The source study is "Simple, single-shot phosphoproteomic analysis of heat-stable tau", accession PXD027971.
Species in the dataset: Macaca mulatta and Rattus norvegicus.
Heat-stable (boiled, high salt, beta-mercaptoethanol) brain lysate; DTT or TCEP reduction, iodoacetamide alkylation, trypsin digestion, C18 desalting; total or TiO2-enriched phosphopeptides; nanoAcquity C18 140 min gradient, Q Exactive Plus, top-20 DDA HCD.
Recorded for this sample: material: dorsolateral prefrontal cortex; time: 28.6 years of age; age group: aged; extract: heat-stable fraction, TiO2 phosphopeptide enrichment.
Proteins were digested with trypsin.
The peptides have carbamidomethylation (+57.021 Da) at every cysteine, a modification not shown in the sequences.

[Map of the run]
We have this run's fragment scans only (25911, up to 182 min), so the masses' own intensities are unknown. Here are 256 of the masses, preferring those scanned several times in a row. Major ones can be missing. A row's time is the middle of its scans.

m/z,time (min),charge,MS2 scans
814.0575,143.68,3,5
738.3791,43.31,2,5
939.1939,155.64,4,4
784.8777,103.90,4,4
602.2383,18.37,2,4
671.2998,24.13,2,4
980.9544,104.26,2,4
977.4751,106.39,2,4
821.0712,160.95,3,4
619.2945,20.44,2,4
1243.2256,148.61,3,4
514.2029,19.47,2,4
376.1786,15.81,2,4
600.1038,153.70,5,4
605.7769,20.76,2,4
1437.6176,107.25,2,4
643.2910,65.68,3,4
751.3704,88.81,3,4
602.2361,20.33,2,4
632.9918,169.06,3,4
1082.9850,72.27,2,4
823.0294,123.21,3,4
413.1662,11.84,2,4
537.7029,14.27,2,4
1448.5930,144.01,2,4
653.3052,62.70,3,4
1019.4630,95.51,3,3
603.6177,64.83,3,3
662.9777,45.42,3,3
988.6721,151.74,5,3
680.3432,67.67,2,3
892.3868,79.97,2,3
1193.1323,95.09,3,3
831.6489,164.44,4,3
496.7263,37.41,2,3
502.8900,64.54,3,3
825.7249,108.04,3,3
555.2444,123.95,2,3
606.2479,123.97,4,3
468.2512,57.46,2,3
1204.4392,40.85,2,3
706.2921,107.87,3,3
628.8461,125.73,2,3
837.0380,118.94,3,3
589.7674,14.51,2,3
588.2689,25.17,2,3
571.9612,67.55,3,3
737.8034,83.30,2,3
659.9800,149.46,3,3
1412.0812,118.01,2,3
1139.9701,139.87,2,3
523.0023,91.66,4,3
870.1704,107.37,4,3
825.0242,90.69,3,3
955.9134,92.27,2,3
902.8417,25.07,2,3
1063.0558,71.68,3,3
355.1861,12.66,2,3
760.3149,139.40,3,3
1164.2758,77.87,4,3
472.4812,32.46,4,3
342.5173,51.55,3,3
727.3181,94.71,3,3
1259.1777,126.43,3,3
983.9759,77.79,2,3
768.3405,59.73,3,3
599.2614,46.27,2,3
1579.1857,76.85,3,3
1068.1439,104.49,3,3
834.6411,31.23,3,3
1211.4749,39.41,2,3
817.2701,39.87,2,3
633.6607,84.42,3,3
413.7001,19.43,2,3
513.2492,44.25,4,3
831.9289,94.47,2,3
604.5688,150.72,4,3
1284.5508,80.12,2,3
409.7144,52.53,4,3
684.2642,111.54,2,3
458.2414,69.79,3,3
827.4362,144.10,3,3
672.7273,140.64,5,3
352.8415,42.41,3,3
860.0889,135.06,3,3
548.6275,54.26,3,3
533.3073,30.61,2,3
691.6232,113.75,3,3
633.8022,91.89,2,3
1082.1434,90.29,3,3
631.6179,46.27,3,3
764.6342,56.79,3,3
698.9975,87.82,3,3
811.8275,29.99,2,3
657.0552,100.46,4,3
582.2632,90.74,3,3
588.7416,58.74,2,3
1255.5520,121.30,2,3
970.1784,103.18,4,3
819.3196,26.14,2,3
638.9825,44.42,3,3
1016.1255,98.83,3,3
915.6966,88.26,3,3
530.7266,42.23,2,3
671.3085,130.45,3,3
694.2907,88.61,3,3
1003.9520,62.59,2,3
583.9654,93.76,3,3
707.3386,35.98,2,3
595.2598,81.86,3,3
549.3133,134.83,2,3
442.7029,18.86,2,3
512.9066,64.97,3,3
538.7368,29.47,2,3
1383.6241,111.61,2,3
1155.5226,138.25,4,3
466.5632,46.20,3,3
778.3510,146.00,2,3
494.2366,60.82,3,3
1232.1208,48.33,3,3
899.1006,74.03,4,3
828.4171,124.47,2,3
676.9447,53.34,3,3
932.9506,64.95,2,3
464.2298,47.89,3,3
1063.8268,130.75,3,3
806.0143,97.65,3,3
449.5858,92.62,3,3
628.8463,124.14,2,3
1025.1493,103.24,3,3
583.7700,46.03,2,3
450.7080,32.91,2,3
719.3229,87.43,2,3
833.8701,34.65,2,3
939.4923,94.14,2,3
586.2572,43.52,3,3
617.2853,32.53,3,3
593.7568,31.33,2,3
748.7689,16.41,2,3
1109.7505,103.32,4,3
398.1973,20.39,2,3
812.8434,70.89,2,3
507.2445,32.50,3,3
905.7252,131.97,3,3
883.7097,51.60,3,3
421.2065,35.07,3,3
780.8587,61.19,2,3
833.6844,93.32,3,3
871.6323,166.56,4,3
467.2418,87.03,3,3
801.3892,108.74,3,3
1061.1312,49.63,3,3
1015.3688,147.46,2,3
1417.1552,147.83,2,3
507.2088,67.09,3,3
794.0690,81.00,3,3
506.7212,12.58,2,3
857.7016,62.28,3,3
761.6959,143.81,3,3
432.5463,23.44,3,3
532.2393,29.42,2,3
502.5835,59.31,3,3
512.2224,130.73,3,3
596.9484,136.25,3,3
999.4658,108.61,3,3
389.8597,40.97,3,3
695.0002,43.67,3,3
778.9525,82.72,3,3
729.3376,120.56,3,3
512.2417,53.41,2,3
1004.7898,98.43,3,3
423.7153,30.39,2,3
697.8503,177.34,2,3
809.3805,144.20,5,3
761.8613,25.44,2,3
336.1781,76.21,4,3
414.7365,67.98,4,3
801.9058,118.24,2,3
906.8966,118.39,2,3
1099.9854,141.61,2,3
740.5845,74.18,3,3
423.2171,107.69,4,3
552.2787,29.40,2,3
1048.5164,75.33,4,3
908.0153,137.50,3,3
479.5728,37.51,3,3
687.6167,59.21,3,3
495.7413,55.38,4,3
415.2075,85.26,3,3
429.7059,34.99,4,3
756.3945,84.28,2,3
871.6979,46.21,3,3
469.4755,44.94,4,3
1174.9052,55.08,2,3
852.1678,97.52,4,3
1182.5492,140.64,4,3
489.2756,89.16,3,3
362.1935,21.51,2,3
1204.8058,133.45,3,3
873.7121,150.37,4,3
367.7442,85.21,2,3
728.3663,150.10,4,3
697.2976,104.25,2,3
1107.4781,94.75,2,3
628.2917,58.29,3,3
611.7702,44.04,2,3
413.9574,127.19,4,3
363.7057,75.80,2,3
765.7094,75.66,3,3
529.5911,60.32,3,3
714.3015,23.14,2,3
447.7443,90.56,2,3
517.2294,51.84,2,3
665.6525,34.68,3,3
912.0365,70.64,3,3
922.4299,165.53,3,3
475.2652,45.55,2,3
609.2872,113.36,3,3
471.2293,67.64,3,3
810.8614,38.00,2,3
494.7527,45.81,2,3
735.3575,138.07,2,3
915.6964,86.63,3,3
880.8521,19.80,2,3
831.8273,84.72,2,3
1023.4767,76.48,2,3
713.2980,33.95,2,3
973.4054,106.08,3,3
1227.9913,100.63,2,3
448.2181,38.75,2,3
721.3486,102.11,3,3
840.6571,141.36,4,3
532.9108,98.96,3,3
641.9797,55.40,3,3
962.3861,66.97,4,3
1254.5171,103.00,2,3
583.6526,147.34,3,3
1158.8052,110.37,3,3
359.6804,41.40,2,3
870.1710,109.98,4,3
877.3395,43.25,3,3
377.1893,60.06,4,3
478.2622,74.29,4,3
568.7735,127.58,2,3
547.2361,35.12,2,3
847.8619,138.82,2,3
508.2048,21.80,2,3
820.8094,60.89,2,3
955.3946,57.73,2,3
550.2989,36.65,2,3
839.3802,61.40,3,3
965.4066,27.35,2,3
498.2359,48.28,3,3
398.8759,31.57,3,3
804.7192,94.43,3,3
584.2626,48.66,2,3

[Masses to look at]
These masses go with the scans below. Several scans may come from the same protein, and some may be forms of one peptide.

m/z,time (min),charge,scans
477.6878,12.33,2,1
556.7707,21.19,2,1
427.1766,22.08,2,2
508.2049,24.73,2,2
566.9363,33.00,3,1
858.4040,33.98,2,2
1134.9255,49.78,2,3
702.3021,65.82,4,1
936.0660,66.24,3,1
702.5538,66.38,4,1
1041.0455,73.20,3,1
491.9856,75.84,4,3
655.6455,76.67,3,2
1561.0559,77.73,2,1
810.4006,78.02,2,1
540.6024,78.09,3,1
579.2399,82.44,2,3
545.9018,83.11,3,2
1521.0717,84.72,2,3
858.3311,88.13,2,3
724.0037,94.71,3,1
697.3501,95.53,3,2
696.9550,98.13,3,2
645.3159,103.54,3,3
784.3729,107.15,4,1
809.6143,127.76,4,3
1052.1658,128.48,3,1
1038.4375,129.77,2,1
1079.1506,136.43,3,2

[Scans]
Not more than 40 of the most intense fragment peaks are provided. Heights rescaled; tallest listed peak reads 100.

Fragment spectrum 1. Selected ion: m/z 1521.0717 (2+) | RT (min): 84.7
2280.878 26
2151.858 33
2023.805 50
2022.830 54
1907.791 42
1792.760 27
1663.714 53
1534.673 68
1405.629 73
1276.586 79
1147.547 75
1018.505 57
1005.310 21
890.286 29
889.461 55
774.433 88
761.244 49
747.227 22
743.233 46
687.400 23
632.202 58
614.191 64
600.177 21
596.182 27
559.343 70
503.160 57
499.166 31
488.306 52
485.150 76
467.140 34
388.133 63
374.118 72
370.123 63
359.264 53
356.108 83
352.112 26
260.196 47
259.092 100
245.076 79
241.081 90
Marked peaks:
mz,ion
241.081,b2-H2O
245.076,internal ED
259.092,b2
260.196,y2
356.108,b3-H2O
359.264,y3
370.123,internal EEE-H2O
374.118,b3
388.133,internal EEE
485.150,b4-H2O
488.306,y4
503.160,b4
559.343,y5
614.191,b5-H2O
632.202,b5
687.400,y6
743.233,b6-H2O
761.244,b6
774.433,y7
889.461,y8
890.286,b7
1018.505,y9
1147.547,y10
1276.586,y11
1405.629,y12
1534.673,y13
1663.714,y14
1792.760,y15
1907.791,y16
2151.858,y18
2280.878,y19
Suggested sequence: EEDEEEEEDDEEEEEEEDSQAEVLK
Confidence in the match: 99%
Next best: none in contention
From: Protein phosphatase 1 regulatory subunit 1B (PPP1R1B, F7CTZ0)

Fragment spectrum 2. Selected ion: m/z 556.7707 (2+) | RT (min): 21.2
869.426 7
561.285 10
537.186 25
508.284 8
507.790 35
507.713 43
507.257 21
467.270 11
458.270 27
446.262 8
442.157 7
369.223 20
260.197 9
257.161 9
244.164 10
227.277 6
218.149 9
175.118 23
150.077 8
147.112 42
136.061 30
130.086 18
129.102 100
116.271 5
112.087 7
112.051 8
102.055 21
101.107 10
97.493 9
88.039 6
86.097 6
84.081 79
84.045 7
Marked peaks:
mz,ion
84.045,imm(E-H2O)
84.081,imm(K-NH3)
86.097,imm(L/I)
88.039,imm(D)
101.107,a1
102.055,imm(E)
129.102,y1-H2O
130.086,y1-NH3
147.112,y1
257.161,b2
260.197,y2
446.262,y4
507.790,p-H3PO4++
561.285,y5
Suggested sequence: KQS[Phospho]KDGEIK
Confidence in the match: 99%
Next best: none in contention
From: Capping protein, Arp2/3 and myosin-I linker protein 2 (CARMIL2, A0A1D5QSG7)

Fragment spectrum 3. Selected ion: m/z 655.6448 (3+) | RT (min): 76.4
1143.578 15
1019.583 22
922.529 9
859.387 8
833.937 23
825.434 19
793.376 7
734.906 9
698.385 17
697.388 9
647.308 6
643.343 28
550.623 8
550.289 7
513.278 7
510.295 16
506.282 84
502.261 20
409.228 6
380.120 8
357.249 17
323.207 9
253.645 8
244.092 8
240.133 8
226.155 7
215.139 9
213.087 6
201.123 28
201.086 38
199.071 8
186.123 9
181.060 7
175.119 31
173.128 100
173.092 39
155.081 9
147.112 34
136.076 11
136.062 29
Marked peaks:
mz,ion
173.092,a2
175.119,y1
201.086,b2
253.645,y4++
409.228,y3
506.282,y4
643.343,y5
734.906,y12++
833.937,y14-H3PO4++
Suggested sequence: AEES[Phospho]PTEELKKHPPHR
Confidence in the match: 90%
Next best: none in contention
From: Erythrocyte membrane protein band 4.1 like 1 (EPB41L1, F6UAX5)

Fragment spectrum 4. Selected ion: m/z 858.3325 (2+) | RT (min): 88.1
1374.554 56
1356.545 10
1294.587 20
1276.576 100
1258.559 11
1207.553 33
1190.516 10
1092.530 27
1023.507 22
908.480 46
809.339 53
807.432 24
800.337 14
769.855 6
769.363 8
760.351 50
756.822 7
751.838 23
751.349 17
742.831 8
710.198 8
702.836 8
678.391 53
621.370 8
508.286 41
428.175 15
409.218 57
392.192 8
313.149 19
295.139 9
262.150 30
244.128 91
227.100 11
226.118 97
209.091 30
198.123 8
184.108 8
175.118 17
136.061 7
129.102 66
Marked peaks:
mz,ion
175.118,y1
226.118,b2-H2O
227.100,b2-NH3
244.128,b2
262.150,y2
313.149,b3-H3PO4
392.192,y3-NH3
409.218,y3
428.175,b4-H3PO4
508.286,y4
621.370,y5
678.391,y6
710.198,b6-H3PO4
807.432,y7
809.339,p-H3PO4++
908.480,y8
1023.507,y9
1092.530,y10-H3PO4
1207.553,y11-H3PO4
1374.554,y12-H3PO4
Suggested sequence: DKS[Phospho]DS[Phospho]DTEGLVFSR
Confidence in the match: 99%
Next best: none in contention
From: Erythrocyte membrane protein band 4.1 like 1 (EPB41L1, F6UAX5)

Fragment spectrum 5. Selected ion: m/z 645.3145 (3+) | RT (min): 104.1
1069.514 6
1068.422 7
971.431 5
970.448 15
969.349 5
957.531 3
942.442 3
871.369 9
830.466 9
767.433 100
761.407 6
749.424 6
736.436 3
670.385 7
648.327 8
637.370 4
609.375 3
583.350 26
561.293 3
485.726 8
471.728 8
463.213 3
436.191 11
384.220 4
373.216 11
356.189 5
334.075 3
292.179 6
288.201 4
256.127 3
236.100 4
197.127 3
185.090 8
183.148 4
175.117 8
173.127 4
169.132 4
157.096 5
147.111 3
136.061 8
Marked peaks:
mz,ion
157.096,internal PS-CO
169.132,internal VP-CO
175.117,y1
185.090,internal PS
197.127,internal VP
292.179,y5++
334.075,b3-H3PO4
356.189,y3-NH3
373.216,y3
384.220,y7++
436.191,b8-H3PO4++
485.726,b9-H3PO4++
583.350,y5
637.370,internal PLRGNV
670.385,y6
749.424,y7-H2O
767.433,y7
871.369,b8-H3PO4
969.349,b8
970.448,b9-H3PO4
1068.422,b9
1069.514,b10-H3PO4
Suggested sequence: S[Phospho]PS[Phospho]PLRGNVVPSPLPTR
Confidence in the match: 99%
Next best: none in contention
From: Calcium-regulated heat-stable protein 1 (CARHSP1, F7F6H6)

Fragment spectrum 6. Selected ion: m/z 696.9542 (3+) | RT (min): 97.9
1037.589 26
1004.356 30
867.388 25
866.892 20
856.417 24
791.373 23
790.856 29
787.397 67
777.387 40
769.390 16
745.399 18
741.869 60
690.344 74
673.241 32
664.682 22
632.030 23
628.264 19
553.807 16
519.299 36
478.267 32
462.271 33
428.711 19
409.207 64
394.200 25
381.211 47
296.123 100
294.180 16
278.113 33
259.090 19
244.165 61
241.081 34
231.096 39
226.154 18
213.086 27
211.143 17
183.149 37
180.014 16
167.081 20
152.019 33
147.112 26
Marked peaks: none made
Suggested sequence: unknown

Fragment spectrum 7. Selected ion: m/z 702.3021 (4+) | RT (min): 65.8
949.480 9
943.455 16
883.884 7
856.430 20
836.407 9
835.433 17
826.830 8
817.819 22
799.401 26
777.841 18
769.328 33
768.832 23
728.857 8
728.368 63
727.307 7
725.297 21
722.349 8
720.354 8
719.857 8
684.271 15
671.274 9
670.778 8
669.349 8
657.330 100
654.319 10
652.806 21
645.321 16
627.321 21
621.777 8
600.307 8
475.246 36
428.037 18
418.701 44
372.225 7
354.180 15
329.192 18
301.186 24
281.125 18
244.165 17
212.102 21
Marked peaks:
mz,ion
212.102,internal PN
244.165,y2
301.186,y3
372.225,y4
600.307,y6
657.330,y7
670.778,b12-H3PO4++
671.274,b12-H3PO4++ iso1
727.307,b13-H3PO4++
728.368,y8
777.841,b14-H3PO4++
799.401,y9
817.819,b14-H2O++
826.830,b14++
856.430,y10
943.455,y11
Suggested sequence: S[Phospho]RS[Phospho]HTSEGAHLDITPNSGAAGNNAGPK
Confidence in the match: 20%
Next best: S[Phospho]RSHTS[Phospho]EGAHLDITPNSGAAGNNAGPK 20%; SRS[Phospho]HTS[Phospho]EGAHLDITPNSGAAGNNAGPK 15%; S[Phospho]RSHT[Phospho]SEGAHLDITPNSGAAGNNAGPK 10%; another sequence or form 35%
Positional isomers that this scan does not fully resolve.
From: Uncharacterized protein (EGK_19291, G7N056), if the peptide is right

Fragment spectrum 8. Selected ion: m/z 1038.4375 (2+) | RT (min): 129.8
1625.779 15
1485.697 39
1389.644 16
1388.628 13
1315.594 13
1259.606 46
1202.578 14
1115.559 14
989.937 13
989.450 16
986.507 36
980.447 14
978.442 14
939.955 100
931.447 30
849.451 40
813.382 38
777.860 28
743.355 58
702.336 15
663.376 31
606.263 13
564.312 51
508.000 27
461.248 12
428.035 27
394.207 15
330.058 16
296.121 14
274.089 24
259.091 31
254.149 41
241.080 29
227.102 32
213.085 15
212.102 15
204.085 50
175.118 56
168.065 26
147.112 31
Marked peaks:
mz,ion
175.118,y1
227.102,internal PE
254.149,b3-H3PO4
564.312,y4
663.376,y5
743.355,y12++
777.860,y13-H3PO4++
813.382,y14-H3PO4++
849.451,y6
986.507,y7
1115.559,y8
1202.578,y9
1259.606,y10
1388.628,y11
1485.697,y12
1625.779,y14-H3PO4
Suggested sequence: S[Phospho]LAAS[Phospho]PEGSEHWVFIER at M+1
Confidence in the match: 99%
Next best: none in contention
From: Erythrocyte membrane protein band 4.1 like 1 (EPB41L1, F6UAX5)

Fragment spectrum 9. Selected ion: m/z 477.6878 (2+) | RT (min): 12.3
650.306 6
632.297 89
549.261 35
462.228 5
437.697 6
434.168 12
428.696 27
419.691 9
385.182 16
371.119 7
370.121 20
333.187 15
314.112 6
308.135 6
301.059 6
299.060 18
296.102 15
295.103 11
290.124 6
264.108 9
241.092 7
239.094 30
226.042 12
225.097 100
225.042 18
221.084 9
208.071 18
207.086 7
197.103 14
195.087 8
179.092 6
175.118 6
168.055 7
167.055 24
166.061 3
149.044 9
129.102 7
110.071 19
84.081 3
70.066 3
Marked peaks:
mz,ion
110.071,imm(H)
175.118,y1
197.103,a2
207.086,b2-H2O
225.097,b2
308.135,b3-H3PO4
333.187,y3
385.182,y7-H3PO4++
428.696,p-H3PO4++
434.168,y7++
462.228,y4
549.261,y5
632.297,y6-H3PO4
Suggested sequence: SHT[Phospho]SEGTR
Confidence in the match: 95%
Next best: none in contention
From: Uncharacterized protein (EGK_19291, G7N056)

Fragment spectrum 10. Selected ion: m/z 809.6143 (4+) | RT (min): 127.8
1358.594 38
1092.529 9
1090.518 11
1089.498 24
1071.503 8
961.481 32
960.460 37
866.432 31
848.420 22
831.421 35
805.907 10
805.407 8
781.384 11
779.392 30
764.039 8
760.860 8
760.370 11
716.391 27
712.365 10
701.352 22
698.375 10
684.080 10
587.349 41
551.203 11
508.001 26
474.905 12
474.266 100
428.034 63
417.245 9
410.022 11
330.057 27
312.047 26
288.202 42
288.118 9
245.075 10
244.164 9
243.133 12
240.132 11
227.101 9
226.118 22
Marked peaks:
mz,ion
243.133,internal EL
245.075,internal ED
288.118,internal AES
288.202,y2
417.245,y3
474.266,y4
587.349,y5
698.375,y6-H2O
716.391,y6
760.370,b14-NH3++
831.421,y7
848.420,b8-H2O
866.432,b8
960.460,y8
1089.498,y9
1358.594,y12-H3PO4
Suggested sequence: IAESHLQSISNLNENQAS[Phospho]EEEDELGELR at M+1
Confidence in the match: 35%
Next best: IAESHLQSIS[Phospho]N[Deamidated]LNENQASEEEDELGELR 20%; IAESHLQSIS[Phospho]NLN[Deamidated]ENQASEEEDELGELR 15%; IAESHLQSIS[Phospho]NLNENQASEEEDELGELR at M+1 15%; another sequence or form 15%
From: Protein phosphatase 1 regulatory subunit 1B (PPP1R1B, F7CTZ0)

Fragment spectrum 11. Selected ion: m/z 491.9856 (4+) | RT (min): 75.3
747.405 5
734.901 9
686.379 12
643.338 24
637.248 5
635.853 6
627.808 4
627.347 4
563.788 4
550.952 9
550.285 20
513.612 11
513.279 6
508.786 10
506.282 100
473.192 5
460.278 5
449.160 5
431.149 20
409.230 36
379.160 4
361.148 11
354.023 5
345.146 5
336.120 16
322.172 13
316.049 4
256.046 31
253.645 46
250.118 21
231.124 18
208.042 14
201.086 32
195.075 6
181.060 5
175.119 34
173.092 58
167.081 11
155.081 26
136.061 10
Same neutral mass as scan 3, in a different charge state. The peaks in common include scan 3's b2, y1, y3, y4, y4++, y5 and y12++.
Marked peaks:
mz,ion
173.092,a2
175.119,y1
201.086,b2
253.645,y4++
322.172,y5++
409.230,y3
506.282,y4
635.853,y10++
643.338,y5
686.379,y11++
734.901,y12++
Suggested sequence: AEES[Phospho]PTEELKKHPPHR
Confidence in the match: 99%
Next best: none in contention
From: Erythrocyte membrane protein band 4.1 like 1 (EPB41L1, F6UAX5)

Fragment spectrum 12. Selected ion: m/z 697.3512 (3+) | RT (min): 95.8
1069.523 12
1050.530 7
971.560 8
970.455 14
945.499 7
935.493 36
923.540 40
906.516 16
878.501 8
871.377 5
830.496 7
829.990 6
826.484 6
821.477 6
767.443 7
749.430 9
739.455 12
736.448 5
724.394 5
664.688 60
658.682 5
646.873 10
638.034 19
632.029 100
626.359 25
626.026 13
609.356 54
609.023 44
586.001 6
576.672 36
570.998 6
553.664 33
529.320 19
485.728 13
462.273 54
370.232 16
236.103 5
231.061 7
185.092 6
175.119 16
Relative to scan 5, this peptide measures about 156.11 Da heavier. Recurring here: that scan's y1. Shifted by that mass, divided by the ion's charge: scan 5's y3 to 529.320 (y4 here), y5 to 739.455 (y6 here), y5++ to 370.232 (y6++ here), y6 to 826.484 (y7 here), y7 to 923.540 (y8 here).
Marked peaks:
mz,ion
175.119,y1
185.092,internal PS
370.232,y6++
462.273,y8++
485.728,b9-H3PO4++
529.320,y4
553.664,y15+++
609.356,y11-H2O++
646.873,y12++
664.688,p-H3PO4+++
739.455,y6
821.477,y15-NH3++
826.484,y7
829.990,y15++
830.496,y15++ iso1
871.377,b8-H3PO4
906.516,y8-NH3
923.540,y8
970.455,b9-H3PO4
1069.523,b10-H3PO4
Suggested sequence: S[Phospho]PS[Phospho]PLRGNVVPSPLPTRR
Confidence in the match: 99%
Next best: none in contention
From: Calcium-regulated heat-stable protein 1 (CARHSP1, F7F6H6)

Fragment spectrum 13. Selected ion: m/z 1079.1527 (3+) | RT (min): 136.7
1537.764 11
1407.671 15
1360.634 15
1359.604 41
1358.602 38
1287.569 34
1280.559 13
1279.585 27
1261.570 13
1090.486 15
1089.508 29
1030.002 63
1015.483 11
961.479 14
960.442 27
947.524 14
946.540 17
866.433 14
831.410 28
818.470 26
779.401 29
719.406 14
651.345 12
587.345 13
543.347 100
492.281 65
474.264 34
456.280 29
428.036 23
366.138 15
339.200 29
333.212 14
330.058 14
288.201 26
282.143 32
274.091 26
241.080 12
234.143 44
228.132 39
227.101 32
Marked peaks:
mz,ion
288.201,y2
474.264,y4
587.345,y5
651.345,b6
779.401,b7
831.410,y7
866.433,b8
1089.508,y9
1287.569,y11-H3PO4
1358.602,y12-H3PO4
1359.604,y12-H3PO4 iso1
Suggested sequence: IAESHLQSISNLNENQAS[Phospho]EEEDELGELR at M+1
Confidence in the match: 90%
Next best: none in contention
From: Protein phosphatase 1 regulatory subunit 1B (PPP1R1B, F7CTZ0)

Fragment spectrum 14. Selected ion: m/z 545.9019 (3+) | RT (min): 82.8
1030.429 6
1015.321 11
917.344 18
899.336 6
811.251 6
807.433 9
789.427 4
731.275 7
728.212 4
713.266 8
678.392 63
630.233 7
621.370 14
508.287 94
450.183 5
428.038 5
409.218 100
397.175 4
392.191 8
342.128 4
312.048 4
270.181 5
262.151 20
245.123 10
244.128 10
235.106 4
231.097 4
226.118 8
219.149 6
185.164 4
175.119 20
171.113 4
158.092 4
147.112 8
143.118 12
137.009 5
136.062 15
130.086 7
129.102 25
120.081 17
Compared with scan 4, the neutral mass is about 79.97 Da lighter. Shared peaks include scan 4's b2, y1, y2, y3, y4, y5, y6 and y7.
Marked peaks:
mz,ion
120.081,imm(F)
143.118,internal GL-CO
158.092,y1-NH3
171.113,internal GL
175.119,y1
226.118,b2-H2O
231.097,internal TE
235.106,internal FS
244.128,b2
245.123,y2-NH3
262.151,y2
270.181,internal GLV
392.191,y3-NH3
409.218,y3
508.287,y4
621.370,y5
630.233,b6-H3PO4
678.392,y6
728.212,b6
789.427,y7-H2O
807.433,y7
811.251,b7-H2O
917.344,b9-H3PO4
1015.321,b9
1030.429,b10-H3PO4
Suggested sequence: DKS[Phospho]DSDTEGLVFSR
Confidence in the match: 50%
Next best: DKSDS[Phospho]DTEGLVFSR 45%
Positional isomers that this scan does not fully resolve.
From: Erythrocyte membrane protein band 4.1 like 1 (EPB41L1, F6UAX5)

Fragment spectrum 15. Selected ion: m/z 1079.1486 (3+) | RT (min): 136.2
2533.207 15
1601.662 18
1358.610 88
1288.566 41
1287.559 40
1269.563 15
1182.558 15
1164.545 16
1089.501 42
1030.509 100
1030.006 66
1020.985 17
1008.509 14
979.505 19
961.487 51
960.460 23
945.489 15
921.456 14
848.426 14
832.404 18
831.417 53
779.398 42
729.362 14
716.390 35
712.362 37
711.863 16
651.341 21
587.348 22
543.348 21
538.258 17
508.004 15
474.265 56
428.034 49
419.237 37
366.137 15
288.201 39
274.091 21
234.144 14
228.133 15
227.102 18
Marked peaks:
mz,ion
228.133,internal NL
288.201,y2
474.265,y4
538.258,b5
587.348,y5
651.341,b6
716.390,y6
779.398,b7
831.417,y7
848.426,b8-H2O
960.460,y8
1089.501,y9
1287.559,y11-H3PO4
1288.566,y11-H3PO4 iso1
1358.610,y12-H3PO4
Suggested sequence: IAESHLQSISNLNENQAS[Phospho]EEEDELGELR at M+1
Confidence in the match: 90%
Next best: none in contention
From: Protein phosphatase 1 regulatory subunit 1B (PPP1R1B, F7CTZ0)

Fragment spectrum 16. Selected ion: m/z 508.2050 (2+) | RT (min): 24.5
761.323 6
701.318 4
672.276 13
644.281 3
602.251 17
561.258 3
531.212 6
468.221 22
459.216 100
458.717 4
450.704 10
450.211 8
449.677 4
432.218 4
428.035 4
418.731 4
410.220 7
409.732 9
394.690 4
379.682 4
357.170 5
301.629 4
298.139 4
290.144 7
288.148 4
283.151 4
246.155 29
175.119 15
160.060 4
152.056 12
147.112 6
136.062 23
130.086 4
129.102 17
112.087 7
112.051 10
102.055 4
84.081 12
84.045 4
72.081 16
Marked peaks:
mz,ion
84.045,imm(E-H2O)
102.055,imm(E)
112.087,imm(R-NH3)
175.119,y1
246.155,y2
288.148,b2
357.170,b3-H3PO4
432.218,y4
459.216,p-H3PO4++
561.258,y5
672.276,b6-H3PO4
761.323,y7-H3PO4
Suggested sequence: RMS[Phospho]EGEAR
Confidence in the match: 99%
Next best: none in contention
From: Erythrocyte membrane protein band 4.1 like 1 (EPB41L1, F6UAX5)

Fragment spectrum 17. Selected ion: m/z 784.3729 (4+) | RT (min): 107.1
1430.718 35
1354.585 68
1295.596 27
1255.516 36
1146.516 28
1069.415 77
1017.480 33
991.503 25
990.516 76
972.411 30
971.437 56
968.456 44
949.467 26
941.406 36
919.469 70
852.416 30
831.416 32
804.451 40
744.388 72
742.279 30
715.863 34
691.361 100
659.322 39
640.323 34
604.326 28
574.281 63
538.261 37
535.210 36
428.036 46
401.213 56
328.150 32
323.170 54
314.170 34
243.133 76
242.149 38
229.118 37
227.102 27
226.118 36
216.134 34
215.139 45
Marked peaks:
mz,ion
215.139,a2
243.133,b2
314.170,b3
323.170,internal PPQ
328.150,internal PTE
401.213,y3
535.210,y9++
742.279,y6
971.437,y9-H3PO4
1069.415,y9
Suggested sequence: LEAPPSPSLGSGLGTEHLPPQPTESSS[Phospho]PER
Confidence in the match: 30%
Next best: LEAPPSPSLGSGLGTEHLPPQPTES[Phospho]SSPER 20%; LEAPPSPSLGSGLGTEHLPPQPTESS[Phospho]SPER 10%; another sequence or form 40%
Positional isomers that this scan does not fully resolve.
From: Capping protein, Arp2/3 and myosin-I linker protein 2 (CARMIL2, A0A1D5QSG7), if the peptide is right

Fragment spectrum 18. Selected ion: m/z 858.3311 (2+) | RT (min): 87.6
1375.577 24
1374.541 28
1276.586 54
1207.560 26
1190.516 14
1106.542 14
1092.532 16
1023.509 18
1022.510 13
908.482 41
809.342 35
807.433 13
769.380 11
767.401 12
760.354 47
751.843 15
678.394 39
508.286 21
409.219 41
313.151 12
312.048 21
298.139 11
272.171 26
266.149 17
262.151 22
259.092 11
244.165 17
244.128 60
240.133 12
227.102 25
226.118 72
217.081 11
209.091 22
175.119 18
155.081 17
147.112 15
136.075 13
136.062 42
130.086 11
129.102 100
The same precursor as scan 4. Recurring here: scan 4's y1, y2, y3, y4, y6, y7, y8 and y9.
Marked peaks:
mz,ion
175.119,y1
217.081,internal DT
226.118,b2-H2O
227.102,b2-NH3
244.128,b2
262.151,y2
313.151,b3-H3PO4
409.219,y3
508.286,y4
678.394,y6
807.433,y7
809.342,p-H3PO4++
908.482,y8
1023.509,y9
1092.532,y10-H3PO4
1190.516,y10
1207.560,y11-H3PO4
Suggested sequence: DKS[Phospho]DS[Phospho]DTEGLVFSR
Confidence in the match: 99%
Next best: none in contention
From: Erythrocyte membrane protein band 4.1 like 1 (EPB41L1, F6UAX5)

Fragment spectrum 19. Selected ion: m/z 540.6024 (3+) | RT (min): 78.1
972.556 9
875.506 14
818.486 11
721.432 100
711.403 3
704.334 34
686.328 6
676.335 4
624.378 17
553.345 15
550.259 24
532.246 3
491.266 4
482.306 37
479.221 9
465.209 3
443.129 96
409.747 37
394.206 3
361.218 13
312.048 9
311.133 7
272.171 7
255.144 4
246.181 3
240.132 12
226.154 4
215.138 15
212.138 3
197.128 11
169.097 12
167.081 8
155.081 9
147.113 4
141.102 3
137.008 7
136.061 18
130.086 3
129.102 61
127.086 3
Marked peaks:
mz,ion
127.086,internal PG-CO
141.102,internal PA-CO
155.081,internal PG
169.097,internal PA
240.132,internal PAA
255.144,y2-NH3
272.171,y2
311.133,b4-H3PO4
361.218,y7++
394.206,internal PAAPG
409.747,y8++
479.221,b6-H3PO4
482.306,y4
550.259,b7-H3PO4
553.345,y5
624.378,y6
704.334,b9-H3PO4
721.432,y7
818.486,y8
875.506,y9
972.556,y10
Suggested sequence: GSPS[Phospho]PAAPGPPAAPLPR
Confidence in the match: 65%
Next best: GS[Phospho]PSPAAPGPPAAPLPR 35%
Positional isomers that this scan does not fully resolve.
From: Capping protein, Arp2/3 and myosin-I linker protein 2 (CARMIL2, A0A1D5QSG7)

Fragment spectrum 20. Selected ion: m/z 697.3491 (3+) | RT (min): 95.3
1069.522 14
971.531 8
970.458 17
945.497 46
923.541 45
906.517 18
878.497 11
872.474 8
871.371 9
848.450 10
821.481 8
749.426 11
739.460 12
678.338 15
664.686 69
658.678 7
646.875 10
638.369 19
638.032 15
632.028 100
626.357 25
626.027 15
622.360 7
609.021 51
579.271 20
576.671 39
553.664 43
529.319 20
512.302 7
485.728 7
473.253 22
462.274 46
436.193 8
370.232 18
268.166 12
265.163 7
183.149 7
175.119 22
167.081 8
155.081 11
Same precursor as scan 12. Recurring here: that scan's y1, y4, y6, y6++, y8, y8++, y12++ and y15+++.
Marked peaks:
mz,ion
167.081,b2-H3PO4
175.119,y1
265.163,y4++
370.232,y6++
436.193,b8-H3PO4++
462.274,y8++
485.728,b9-H3PO4++
529.319,y4
553.664,y15+++
646.875,y12++
664.686,p-H3PO4+++
739.460,y6
821.481,y15-NH3++
906.517,y8-NH3
923.541,y8
970.458,b9-H3PO4
1069.522,b10-H3PO4
Suggested sequence: S[Phospho]PS[Phospho]PLRGNVVPSPLPTRR
Confidence in the match: 90%
Next best: none in contention
From: Calcium-regulated heat-stable protein 1 (CARHSP1, F7F6H6)

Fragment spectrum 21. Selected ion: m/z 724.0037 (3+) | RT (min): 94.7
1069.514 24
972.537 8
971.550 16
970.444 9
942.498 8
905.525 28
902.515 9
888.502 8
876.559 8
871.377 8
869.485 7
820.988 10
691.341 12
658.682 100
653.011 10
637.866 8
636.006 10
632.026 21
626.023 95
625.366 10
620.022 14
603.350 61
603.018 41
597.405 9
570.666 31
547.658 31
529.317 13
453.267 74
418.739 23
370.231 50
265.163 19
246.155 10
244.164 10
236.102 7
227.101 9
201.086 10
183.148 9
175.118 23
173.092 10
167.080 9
Against scan 12, the neutral mass is about 79.96 Da heavier. The peaks in common include scan 12's y1, y4 and y6++.
Marked peaks:
mz,ion
167.080,b2-H3PO4
175.118,y1
265.163,y4++
370.231,y6++
453.267,y8-H3PO4++
529.317,y4
625.366,y5-NH3
637.866,y12-H3PO4++
691.341,p-H3PO4+++
820.988,y15-H3PO4++
871.377,b8-H3PO4
905.525,y8-H3PO4
970.444,b9-H3PO4
1069.514,b10-H3PO4
Suggested sequence: S[Phospho]PS[Phospho]PLRGNVVPS[Phospho]PLPTRR
Confidence in the match: 95%
Next best: none in contention
From: Calcium-regulated heat-stable protein 1 (CARHSP1, F7F6H6)

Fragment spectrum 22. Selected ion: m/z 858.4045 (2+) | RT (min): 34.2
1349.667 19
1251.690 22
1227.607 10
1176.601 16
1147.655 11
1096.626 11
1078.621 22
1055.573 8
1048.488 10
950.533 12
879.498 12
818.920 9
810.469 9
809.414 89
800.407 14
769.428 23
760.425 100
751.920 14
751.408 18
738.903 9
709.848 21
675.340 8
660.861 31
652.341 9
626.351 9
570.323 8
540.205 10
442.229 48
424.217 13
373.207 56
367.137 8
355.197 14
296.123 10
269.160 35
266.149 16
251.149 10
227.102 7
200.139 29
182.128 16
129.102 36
Marked peaks: none made
Suggested sequence: unidentified

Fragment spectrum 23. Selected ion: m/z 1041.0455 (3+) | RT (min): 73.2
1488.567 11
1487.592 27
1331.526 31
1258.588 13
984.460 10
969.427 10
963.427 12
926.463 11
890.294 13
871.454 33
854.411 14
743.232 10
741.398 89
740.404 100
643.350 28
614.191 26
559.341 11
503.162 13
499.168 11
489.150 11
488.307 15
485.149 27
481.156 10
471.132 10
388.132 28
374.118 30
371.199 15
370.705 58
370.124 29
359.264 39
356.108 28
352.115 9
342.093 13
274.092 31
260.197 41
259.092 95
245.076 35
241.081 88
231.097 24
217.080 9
Compared with scan 1, this peptide measures about 79.99 Da heavier. The peaks in common include scan 1's b2, b3, b4, b7, y2, y3, y4 and y5. Moved by the same mass: that scan's y8 to 969.427.
Marked peaks:
mz,ion
217.080,internal ED-CO
231.097,a2
241.081,b2-H2O
245.076,internal ED
259.092,b2
260.197,y2
356.108,b3-H2O
359.264,y3
370.124,internal EEE-H2O
374.118,b3
388.132,internal EEE
485.149,b4-H2O
488.307,y4
503.162,b4
559.341,y5
614.191,b5-H2O
743.232,b6-H2O
871.454,y8-H3PO4
890.294,b7
969.427,y8
1258.588,y11-H3PO4
Suggested sequence: EEDEEEEEDDEEEEEEEDS[Phospho]QAEVLK
Confidence in the match: 90%
Next best: none in contention
From: Protein phosphatase 1 regulatory subunit 1B (PPP1R1B, F7CTZ0)

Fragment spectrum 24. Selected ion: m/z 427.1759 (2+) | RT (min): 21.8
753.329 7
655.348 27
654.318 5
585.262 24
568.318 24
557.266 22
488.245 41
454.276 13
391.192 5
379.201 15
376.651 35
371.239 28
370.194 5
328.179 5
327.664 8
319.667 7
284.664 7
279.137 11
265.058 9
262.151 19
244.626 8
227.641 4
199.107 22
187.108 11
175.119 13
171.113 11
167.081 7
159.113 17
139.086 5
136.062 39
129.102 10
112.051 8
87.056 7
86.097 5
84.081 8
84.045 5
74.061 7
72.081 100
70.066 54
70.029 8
Marked peaks:
mz,ion
70.066,imm(P)
74.061,a1
84.045,imm(E-H2O)
171.113,a2
175.119,y1
199.107,b2
244.626,y4++
262.151,y2
279.137,y5-H3PO4++
327.664,y6-H3PO4++
376.651,y6++
391.192,y3
488.245,y4
557.266,y5-H3PO4
654.318,y6-H3PO4
Suggested sequence: TPS[Phospho]PESR
Confidence in the match: 99%
Next best: none in contention
From: Microtubule associated protein 1S (MAP1S, A0A1D5Q6Y9)

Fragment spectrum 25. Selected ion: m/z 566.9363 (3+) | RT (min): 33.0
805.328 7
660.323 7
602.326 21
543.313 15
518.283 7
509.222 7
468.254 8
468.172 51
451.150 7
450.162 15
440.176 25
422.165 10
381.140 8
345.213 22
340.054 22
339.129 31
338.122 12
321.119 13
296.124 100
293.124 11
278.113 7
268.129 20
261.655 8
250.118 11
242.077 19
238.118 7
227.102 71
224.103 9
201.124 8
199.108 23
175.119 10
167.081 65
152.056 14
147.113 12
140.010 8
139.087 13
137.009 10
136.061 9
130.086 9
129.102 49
Marked peaks:
mz,ion
129.102,y1-H2O
130.086,y1-NH3
147.113,y1
199.108,b2-NH3
345.213,y3
543.313,y5
Suggested sequence: KSVSSPTSSNT[Phospho]PTPTK
Confidence in the match: 20%
Next best: KSVSS[Phospho]PTSSNTPTPTK 15%; KSVSSPTS[Phospho]SNTPTPTK 5%; KSVSSPTSS[Phospho]NTPTPTK 5%; another sequence or form 55%
Positional isomers that this scan does not fully resolve.
From: Sperm antigen with calponin homology and coiled-coil domains 1 (SPECC1, F6YFS0), if the peptide is right

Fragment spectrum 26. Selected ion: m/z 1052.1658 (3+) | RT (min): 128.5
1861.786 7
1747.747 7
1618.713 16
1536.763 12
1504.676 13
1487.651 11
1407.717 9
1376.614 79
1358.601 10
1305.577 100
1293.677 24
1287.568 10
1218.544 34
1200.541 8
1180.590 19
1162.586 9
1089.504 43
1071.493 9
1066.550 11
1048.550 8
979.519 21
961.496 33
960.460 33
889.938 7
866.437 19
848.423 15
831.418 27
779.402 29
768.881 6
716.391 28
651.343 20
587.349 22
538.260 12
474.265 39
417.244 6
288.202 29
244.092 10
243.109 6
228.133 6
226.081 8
Marked peaks:
mz,ion
226.081,internal NE-H2O
228.133,internal NL
243.109,internal NQ
244.092,internal NE
288.202,y2
417.244,y3
474.265,y4
538.260,b5
587.349,y5
651.343,b6
716.391,y6
768.881,b14++
779.402,b7
831.418,y7
848.423,b8-H2O
866.437,b8
889.938,b16++
960.460,y8
979.519,b9
1066.550,b10
1071.493,y9-H2O
1089.504,y9
1162.586,b11-H2O
1180.590,b11
1200.541,y10-H2O
1218.544,y10
1287.568,y11-H2O
1293.677,b12
1305.577,y11
1358.601,y12-H2O
1376.614,y12
1407.717,b13
1487.651,y13-NH3
1504.676,y13
1536.763,b14
1618.713,y14
1747.747,y15
1861.786,y16
Suggested sequence: IAESHLQSISNLNENQASEEEDELGELR
Confidence in the match: 99%
Next best: none in contention
From: Protein phosphatase 1 regulatory subunit 1B (PPP1R1B, F7CTZ0)

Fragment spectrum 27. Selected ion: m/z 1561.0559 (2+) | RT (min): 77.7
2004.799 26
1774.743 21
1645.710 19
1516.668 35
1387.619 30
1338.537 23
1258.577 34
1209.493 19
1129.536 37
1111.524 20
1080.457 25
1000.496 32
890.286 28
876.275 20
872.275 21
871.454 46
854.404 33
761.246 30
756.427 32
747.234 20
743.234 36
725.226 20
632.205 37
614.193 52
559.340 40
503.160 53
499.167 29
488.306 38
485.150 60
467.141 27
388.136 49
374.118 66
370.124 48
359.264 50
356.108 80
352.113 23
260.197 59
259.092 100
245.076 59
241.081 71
Same neutral mass as scan 23, in a different charge state, but 5 min later. Shared peaks include that scan's b2, b3, b4, b7, y2, y3, y4 and y5.
Marked peaks:
mz,ion
241.081,b2-H2O
245.076,internal ED
259.092,b2
260.197,y2
356.108,b3-H2O
359.264,y3
370.124,internal EEE-H2O
374.118,b3
388.136,internal EEE
485.150,b4-H2O
488.306,y4
503.160,b4
559.340,y5
614.193,b5-H2O
632.205,b5
743.234,b6-H2O
756.427,y7-H3PO4
761.246,b6
854.404,y7
871.454,y8-H3PO4
872.275,b7-H2O
890.286,b7
1000.496,y9-H3PO4
1080.457,y9-H2O
1129.536,y10-H3PO4
1209.493,y10-H2O
1258.577,y11-H3PO4
1338.537,y11-H2O
1387.619,y12-H3PO4
1516.668,y13-H3PO4
1645.710,y14-H3PO4
1774.743,y15-H3PO4
2004.799,y17-H3PO4
Suggested sequence: EEDEEEEEDDEEEEEEEDS[Phospho]QAEVLK
Confidence in the match: 99%
Next best: none in contention
From: Protein phosphatase 1 regulatory subunit 1B (PPP1R1B, F7CTZ0)

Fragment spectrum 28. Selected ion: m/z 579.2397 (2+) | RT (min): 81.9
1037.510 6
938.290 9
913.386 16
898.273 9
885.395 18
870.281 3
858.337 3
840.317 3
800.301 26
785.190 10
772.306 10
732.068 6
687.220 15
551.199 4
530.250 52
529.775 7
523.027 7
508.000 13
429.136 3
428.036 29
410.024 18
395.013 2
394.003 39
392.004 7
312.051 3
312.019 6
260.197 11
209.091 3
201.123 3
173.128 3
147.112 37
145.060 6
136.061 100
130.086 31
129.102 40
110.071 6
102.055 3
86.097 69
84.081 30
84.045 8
Marked peaks:
mz,ion
84.045,imm(E-H2O)
84.081,imm(K-NH3)
86.097,imm(L/I)
102.055,imm(E)
129.102,y1-H2O
130.086,y1-NH3
147.112,y1
260.197,y2
530.250,p-H3PO4++
800.301,y6
898.273,b7
913.386,b8-H3PO4
Suggested sequence: KNDEDES[Phospho]LK
Confidence in the match: 25%
Next best: another sequence or form 75%
From: Rho guanine nucleotide exchange factor 38 (ARHGEF38, F7GJ57), if the peptide is right

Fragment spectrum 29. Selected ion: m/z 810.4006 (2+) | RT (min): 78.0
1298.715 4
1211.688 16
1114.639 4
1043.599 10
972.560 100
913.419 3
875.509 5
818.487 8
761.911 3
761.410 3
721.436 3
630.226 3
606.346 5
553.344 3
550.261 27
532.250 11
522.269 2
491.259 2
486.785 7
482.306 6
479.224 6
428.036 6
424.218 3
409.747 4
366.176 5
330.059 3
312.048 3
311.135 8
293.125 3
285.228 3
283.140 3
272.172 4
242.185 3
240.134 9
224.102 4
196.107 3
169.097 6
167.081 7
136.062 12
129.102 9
Marked peaks:
mz,ion
169.097,internal PA
224.102,b3-H3PO4
240.134,internal PAA
272.172,y2
311.135,b4-H3PO4
409.747,y8++
424.218,internal PSPAA
479.224,b6-H3PO4
482.306,y4
486.785,y10++
491.259,internal PAAPGP
550.261,b7-H3PO4
553.344,y5
606.346,y13++
630.226,b7-H2O
721.436,y7
761.410,p-H3PO4++
761.911,p-H3PO4++ iso1
818.487,y8
875.509,y9
972.560,y10
1043.599,y11
1114.639,y12
1211.688,y13
1298.715,y14
Suggested sequence: GS[Phospho]PSPAAPGPPAAPLPR
Confidence in the match: 90%
Next best: GSPS[Phospho]PAAPGPPAAPLPR 10%
Positional isomers that this scan does not fully resolve.
From: Capping protein, Arp2/3 and myosin-I linker protein 2 (CARMIL2, A0A1D5QSG7)

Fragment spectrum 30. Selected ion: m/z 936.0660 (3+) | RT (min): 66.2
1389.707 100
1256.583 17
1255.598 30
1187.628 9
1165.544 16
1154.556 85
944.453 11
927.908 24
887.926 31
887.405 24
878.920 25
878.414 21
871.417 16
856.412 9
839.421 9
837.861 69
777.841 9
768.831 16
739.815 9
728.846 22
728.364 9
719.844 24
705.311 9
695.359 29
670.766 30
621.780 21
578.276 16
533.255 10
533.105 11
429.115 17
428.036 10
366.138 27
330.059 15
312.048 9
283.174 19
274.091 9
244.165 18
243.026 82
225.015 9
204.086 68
Marked peaks:
mz,ion
244.165,y2
283.174,y3-H2O
670.766,b12-H3PO4++
728.364,y8
777.841,b14-H3PO4++
1154.556,y13
1255.598,y14
Suggested sequence: S[Phospho]RSHTS[Phospho]EGAHLDITPNSGAAGNNAGPK
Confidence in the match: 20%
Next best: S[Phospho]RS[Phospho]HTSEGAHLDITPNSGAAGNNAGPK 20%; S[Phospho]RSHT[Phospho]SEGAHLDITPNSGAAGNNAGPK 10%; another sequence or form 50%
Positional isomers that this scan does not fully resolve.
From: Uncharacterized protein (EGK_19291, G7N056), if the peptide is right

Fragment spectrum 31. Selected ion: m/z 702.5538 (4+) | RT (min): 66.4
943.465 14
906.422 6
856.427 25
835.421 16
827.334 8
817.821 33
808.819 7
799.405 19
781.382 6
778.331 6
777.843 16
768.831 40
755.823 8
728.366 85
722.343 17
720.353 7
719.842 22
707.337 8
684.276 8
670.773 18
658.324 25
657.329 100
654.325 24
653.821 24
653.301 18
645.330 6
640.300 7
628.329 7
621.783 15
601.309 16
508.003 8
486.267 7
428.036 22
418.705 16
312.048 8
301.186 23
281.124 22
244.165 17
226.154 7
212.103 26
Marked peaks:
mz,ion
212.103,internal PN
226.154,y2-H2O
244.165,y2
301.186,y3
486.267,y5
640.300,y7-NH3
657.329,y7
670.773,b12-H3PO4++
728.366,y8
777.843,b14-H3PO4++
799.405,y9
817.821,b14-H2O++
856.427,y10
943.465,y11
Suggested sequence: S[Phospho]RS[Phospho]HTSEGAHLDITPNSGAAGNNAGPK at M+1
Confidence in the match: 20%
Next best: S[Phospho]RSHTS[Phospho]EGAHLDITPNSGAAGNNAGPK at M+1 20%; SRS[Phospho]HTS[Phospho]EGAHLDITPNSGAAGNNAGPK at M+1 15%; S[Phospho]RSHT[Phospho]SEGAHLDITPNSGAAGNNAGPK at M+1 10%; another sequence or form 35%
Positional isomers that this scan does not fully resolve.
From: Uncharacterized protein (EGK_19291, G7N056), if the peptide is right

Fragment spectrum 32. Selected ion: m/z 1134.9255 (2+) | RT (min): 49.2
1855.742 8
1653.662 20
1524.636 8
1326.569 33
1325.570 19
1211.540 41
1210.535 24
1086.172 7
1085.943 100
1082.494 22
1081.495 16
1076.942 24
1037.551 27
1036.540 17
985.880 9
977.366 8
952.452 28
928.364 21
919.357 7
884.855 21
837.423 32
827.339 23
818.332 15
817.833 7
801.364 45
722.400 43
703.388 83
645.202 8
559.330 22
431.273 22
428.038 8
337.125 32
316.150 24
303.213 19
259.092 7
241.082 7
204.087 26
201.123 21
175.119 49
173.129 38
Marked peaks: none made
Suggested sequence: unidentified

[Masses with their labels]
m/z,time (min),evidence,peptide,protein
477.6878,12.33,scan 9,SHT[Phospho]SEGTR,Uncharacterized protein (G7N056)
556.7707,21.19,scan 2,KQS[Phospho]KDGEIK,CARMIL2
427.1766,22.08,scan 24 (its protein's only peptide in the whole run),TPS[Phospho]PESR,MAP1S (rests on one peptide)
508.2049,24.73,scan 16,RMS[Phospho]EGEAR,EPB41L1
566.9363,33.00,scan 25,KSVSSPTSSNT[Phospho]PTPTK (only a guess),"SPECC1, if the peptide is right"
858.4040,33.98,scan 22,not assigned,-
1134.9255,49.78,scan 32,not assigned,-
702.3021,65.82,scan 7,S[Phospho]RS[Phospho]HTSEGAHLDITPNSGAAGNNAGPK (only a guess),"Uncharacterized protein (G7N056), if the peptide is right"
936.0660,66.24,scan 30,S[Phospho]RSHTS[Phospho]EGAHLDITPNSGAAGNNAGPK (only a guess),"Uncharacterized protein (G7N056), if the peptide is right"
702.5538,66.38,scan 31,S[Phospho]RS[Phospho]HTSEGAHLDITPNSGAAGNNAGPK at M+1 (only a guess),"Uncharacterized protein (G7N056), if the peptide is right"
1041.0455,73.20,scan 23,EEDEEEEEDDEEEEEEEDS[Phospho]QAEVLK,PPP1R1B
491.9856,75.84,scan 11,AEES[Phospho]PTEELKKHPPHR,EPB41L1
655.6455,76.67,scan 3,AEES[Phospho]PTEELKKHPPHR,EPB41L1
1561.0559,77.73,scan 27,EEDEEEEEDDEEEEEEEDS[Phospho]QAEVLK,PPP1R1B
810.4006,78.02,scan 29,GS[Phospho]PSPAAPGPPAAPLPR (site uncertain),CARMIL2
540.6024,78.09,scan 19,GSPS[Phospho]PAAPGPPAAPLPR (site uncertain),CARMIL2
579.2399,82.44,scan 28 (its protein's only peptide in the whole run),KNDEDES[Phospho]LK (only a guess),"ARHGEF38, if the peptide is right (rests on one peptide)"
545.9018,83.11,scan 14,DKS[Phospho]DSDTEGLVFSR (site uncertain),EPB41L1
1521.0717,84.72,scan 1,EEDEEEEEDDEEEEEEEDSQAEVLK,PPP1R1B
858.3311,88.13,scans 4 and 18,DKS[Phospho]DS[Phospho]DTEGLVFSR,EPB41L1
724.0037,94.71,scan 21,S[Phospho]PS[Phospho]PLRGNVVPS[Phospho]PLPTRR,CARHSP1
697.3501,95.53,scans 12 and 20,S[Phospho]PS[Phospho]PLRGNVVPSPLPTRR,CARHSP1
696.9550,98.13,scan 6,not assigned,-
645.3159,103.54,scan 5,S[Phospho]PS[Phospho]PLRGNVVPSPLPTR,CARHSP1
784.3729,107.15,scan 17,LEAPPSPSLGSGLGTEHLPPQPTESSS[Phospho]PER (only a guess),"CARMIL2, if the peptide is right"
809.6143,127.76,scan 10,IAESHLQSISNLNENQAS[Phospho]EEEDELGELR at M+1 (modification uncertain),PPP1R1B
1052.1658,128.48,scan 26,IAESHLQSISNLNENQASEEEDELGELR,PPP1R1B
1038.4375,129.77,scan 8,S[Phospho]LAAS[Phospho]PEGSEHWVFIER at M+1,EPB41L1
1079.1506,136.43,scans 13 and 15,IAESHLQSISNLNENQAS[Phospho]EEEDELGELR at M+1,PPP1R1B

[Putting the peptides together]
- Scans 1, 10, 13, 15, 23, 26 and 27: 2 peptides of Protein phosphatase 1 regulatory subunit 1B (PPP1R1B, F7CTZ0). These scans cover residues 85-112 and 119-143 of its 225 residues.
- Scans 2, 19 and 29: 2 peptides of Capping protein, Arp2/3 and myosin-I linker protein 2 (CARMIL2, A0A1D5QSG7). These scans cover residues 991-1007 and 1235-1243 of its 1436 residues. Scan 17 may belong here too.
- Scans 3, 4, 8, 11, 14, 16 and 18: 4 peptides of Erythrocyte membrane protein band 4.1 like 1 (EPB41L1, F6UAX5). These scans cover residues 585-601, 923-938, 1139-1146 and 1361-1374 of its 1595 residues.
- Scans 5, 12, 20 and 21: 2 peptides of Calcium-regulated heat-stable protein 1 (CARHSP1, F7F6H6). These scans cover residues 30-47 of its 147 residues.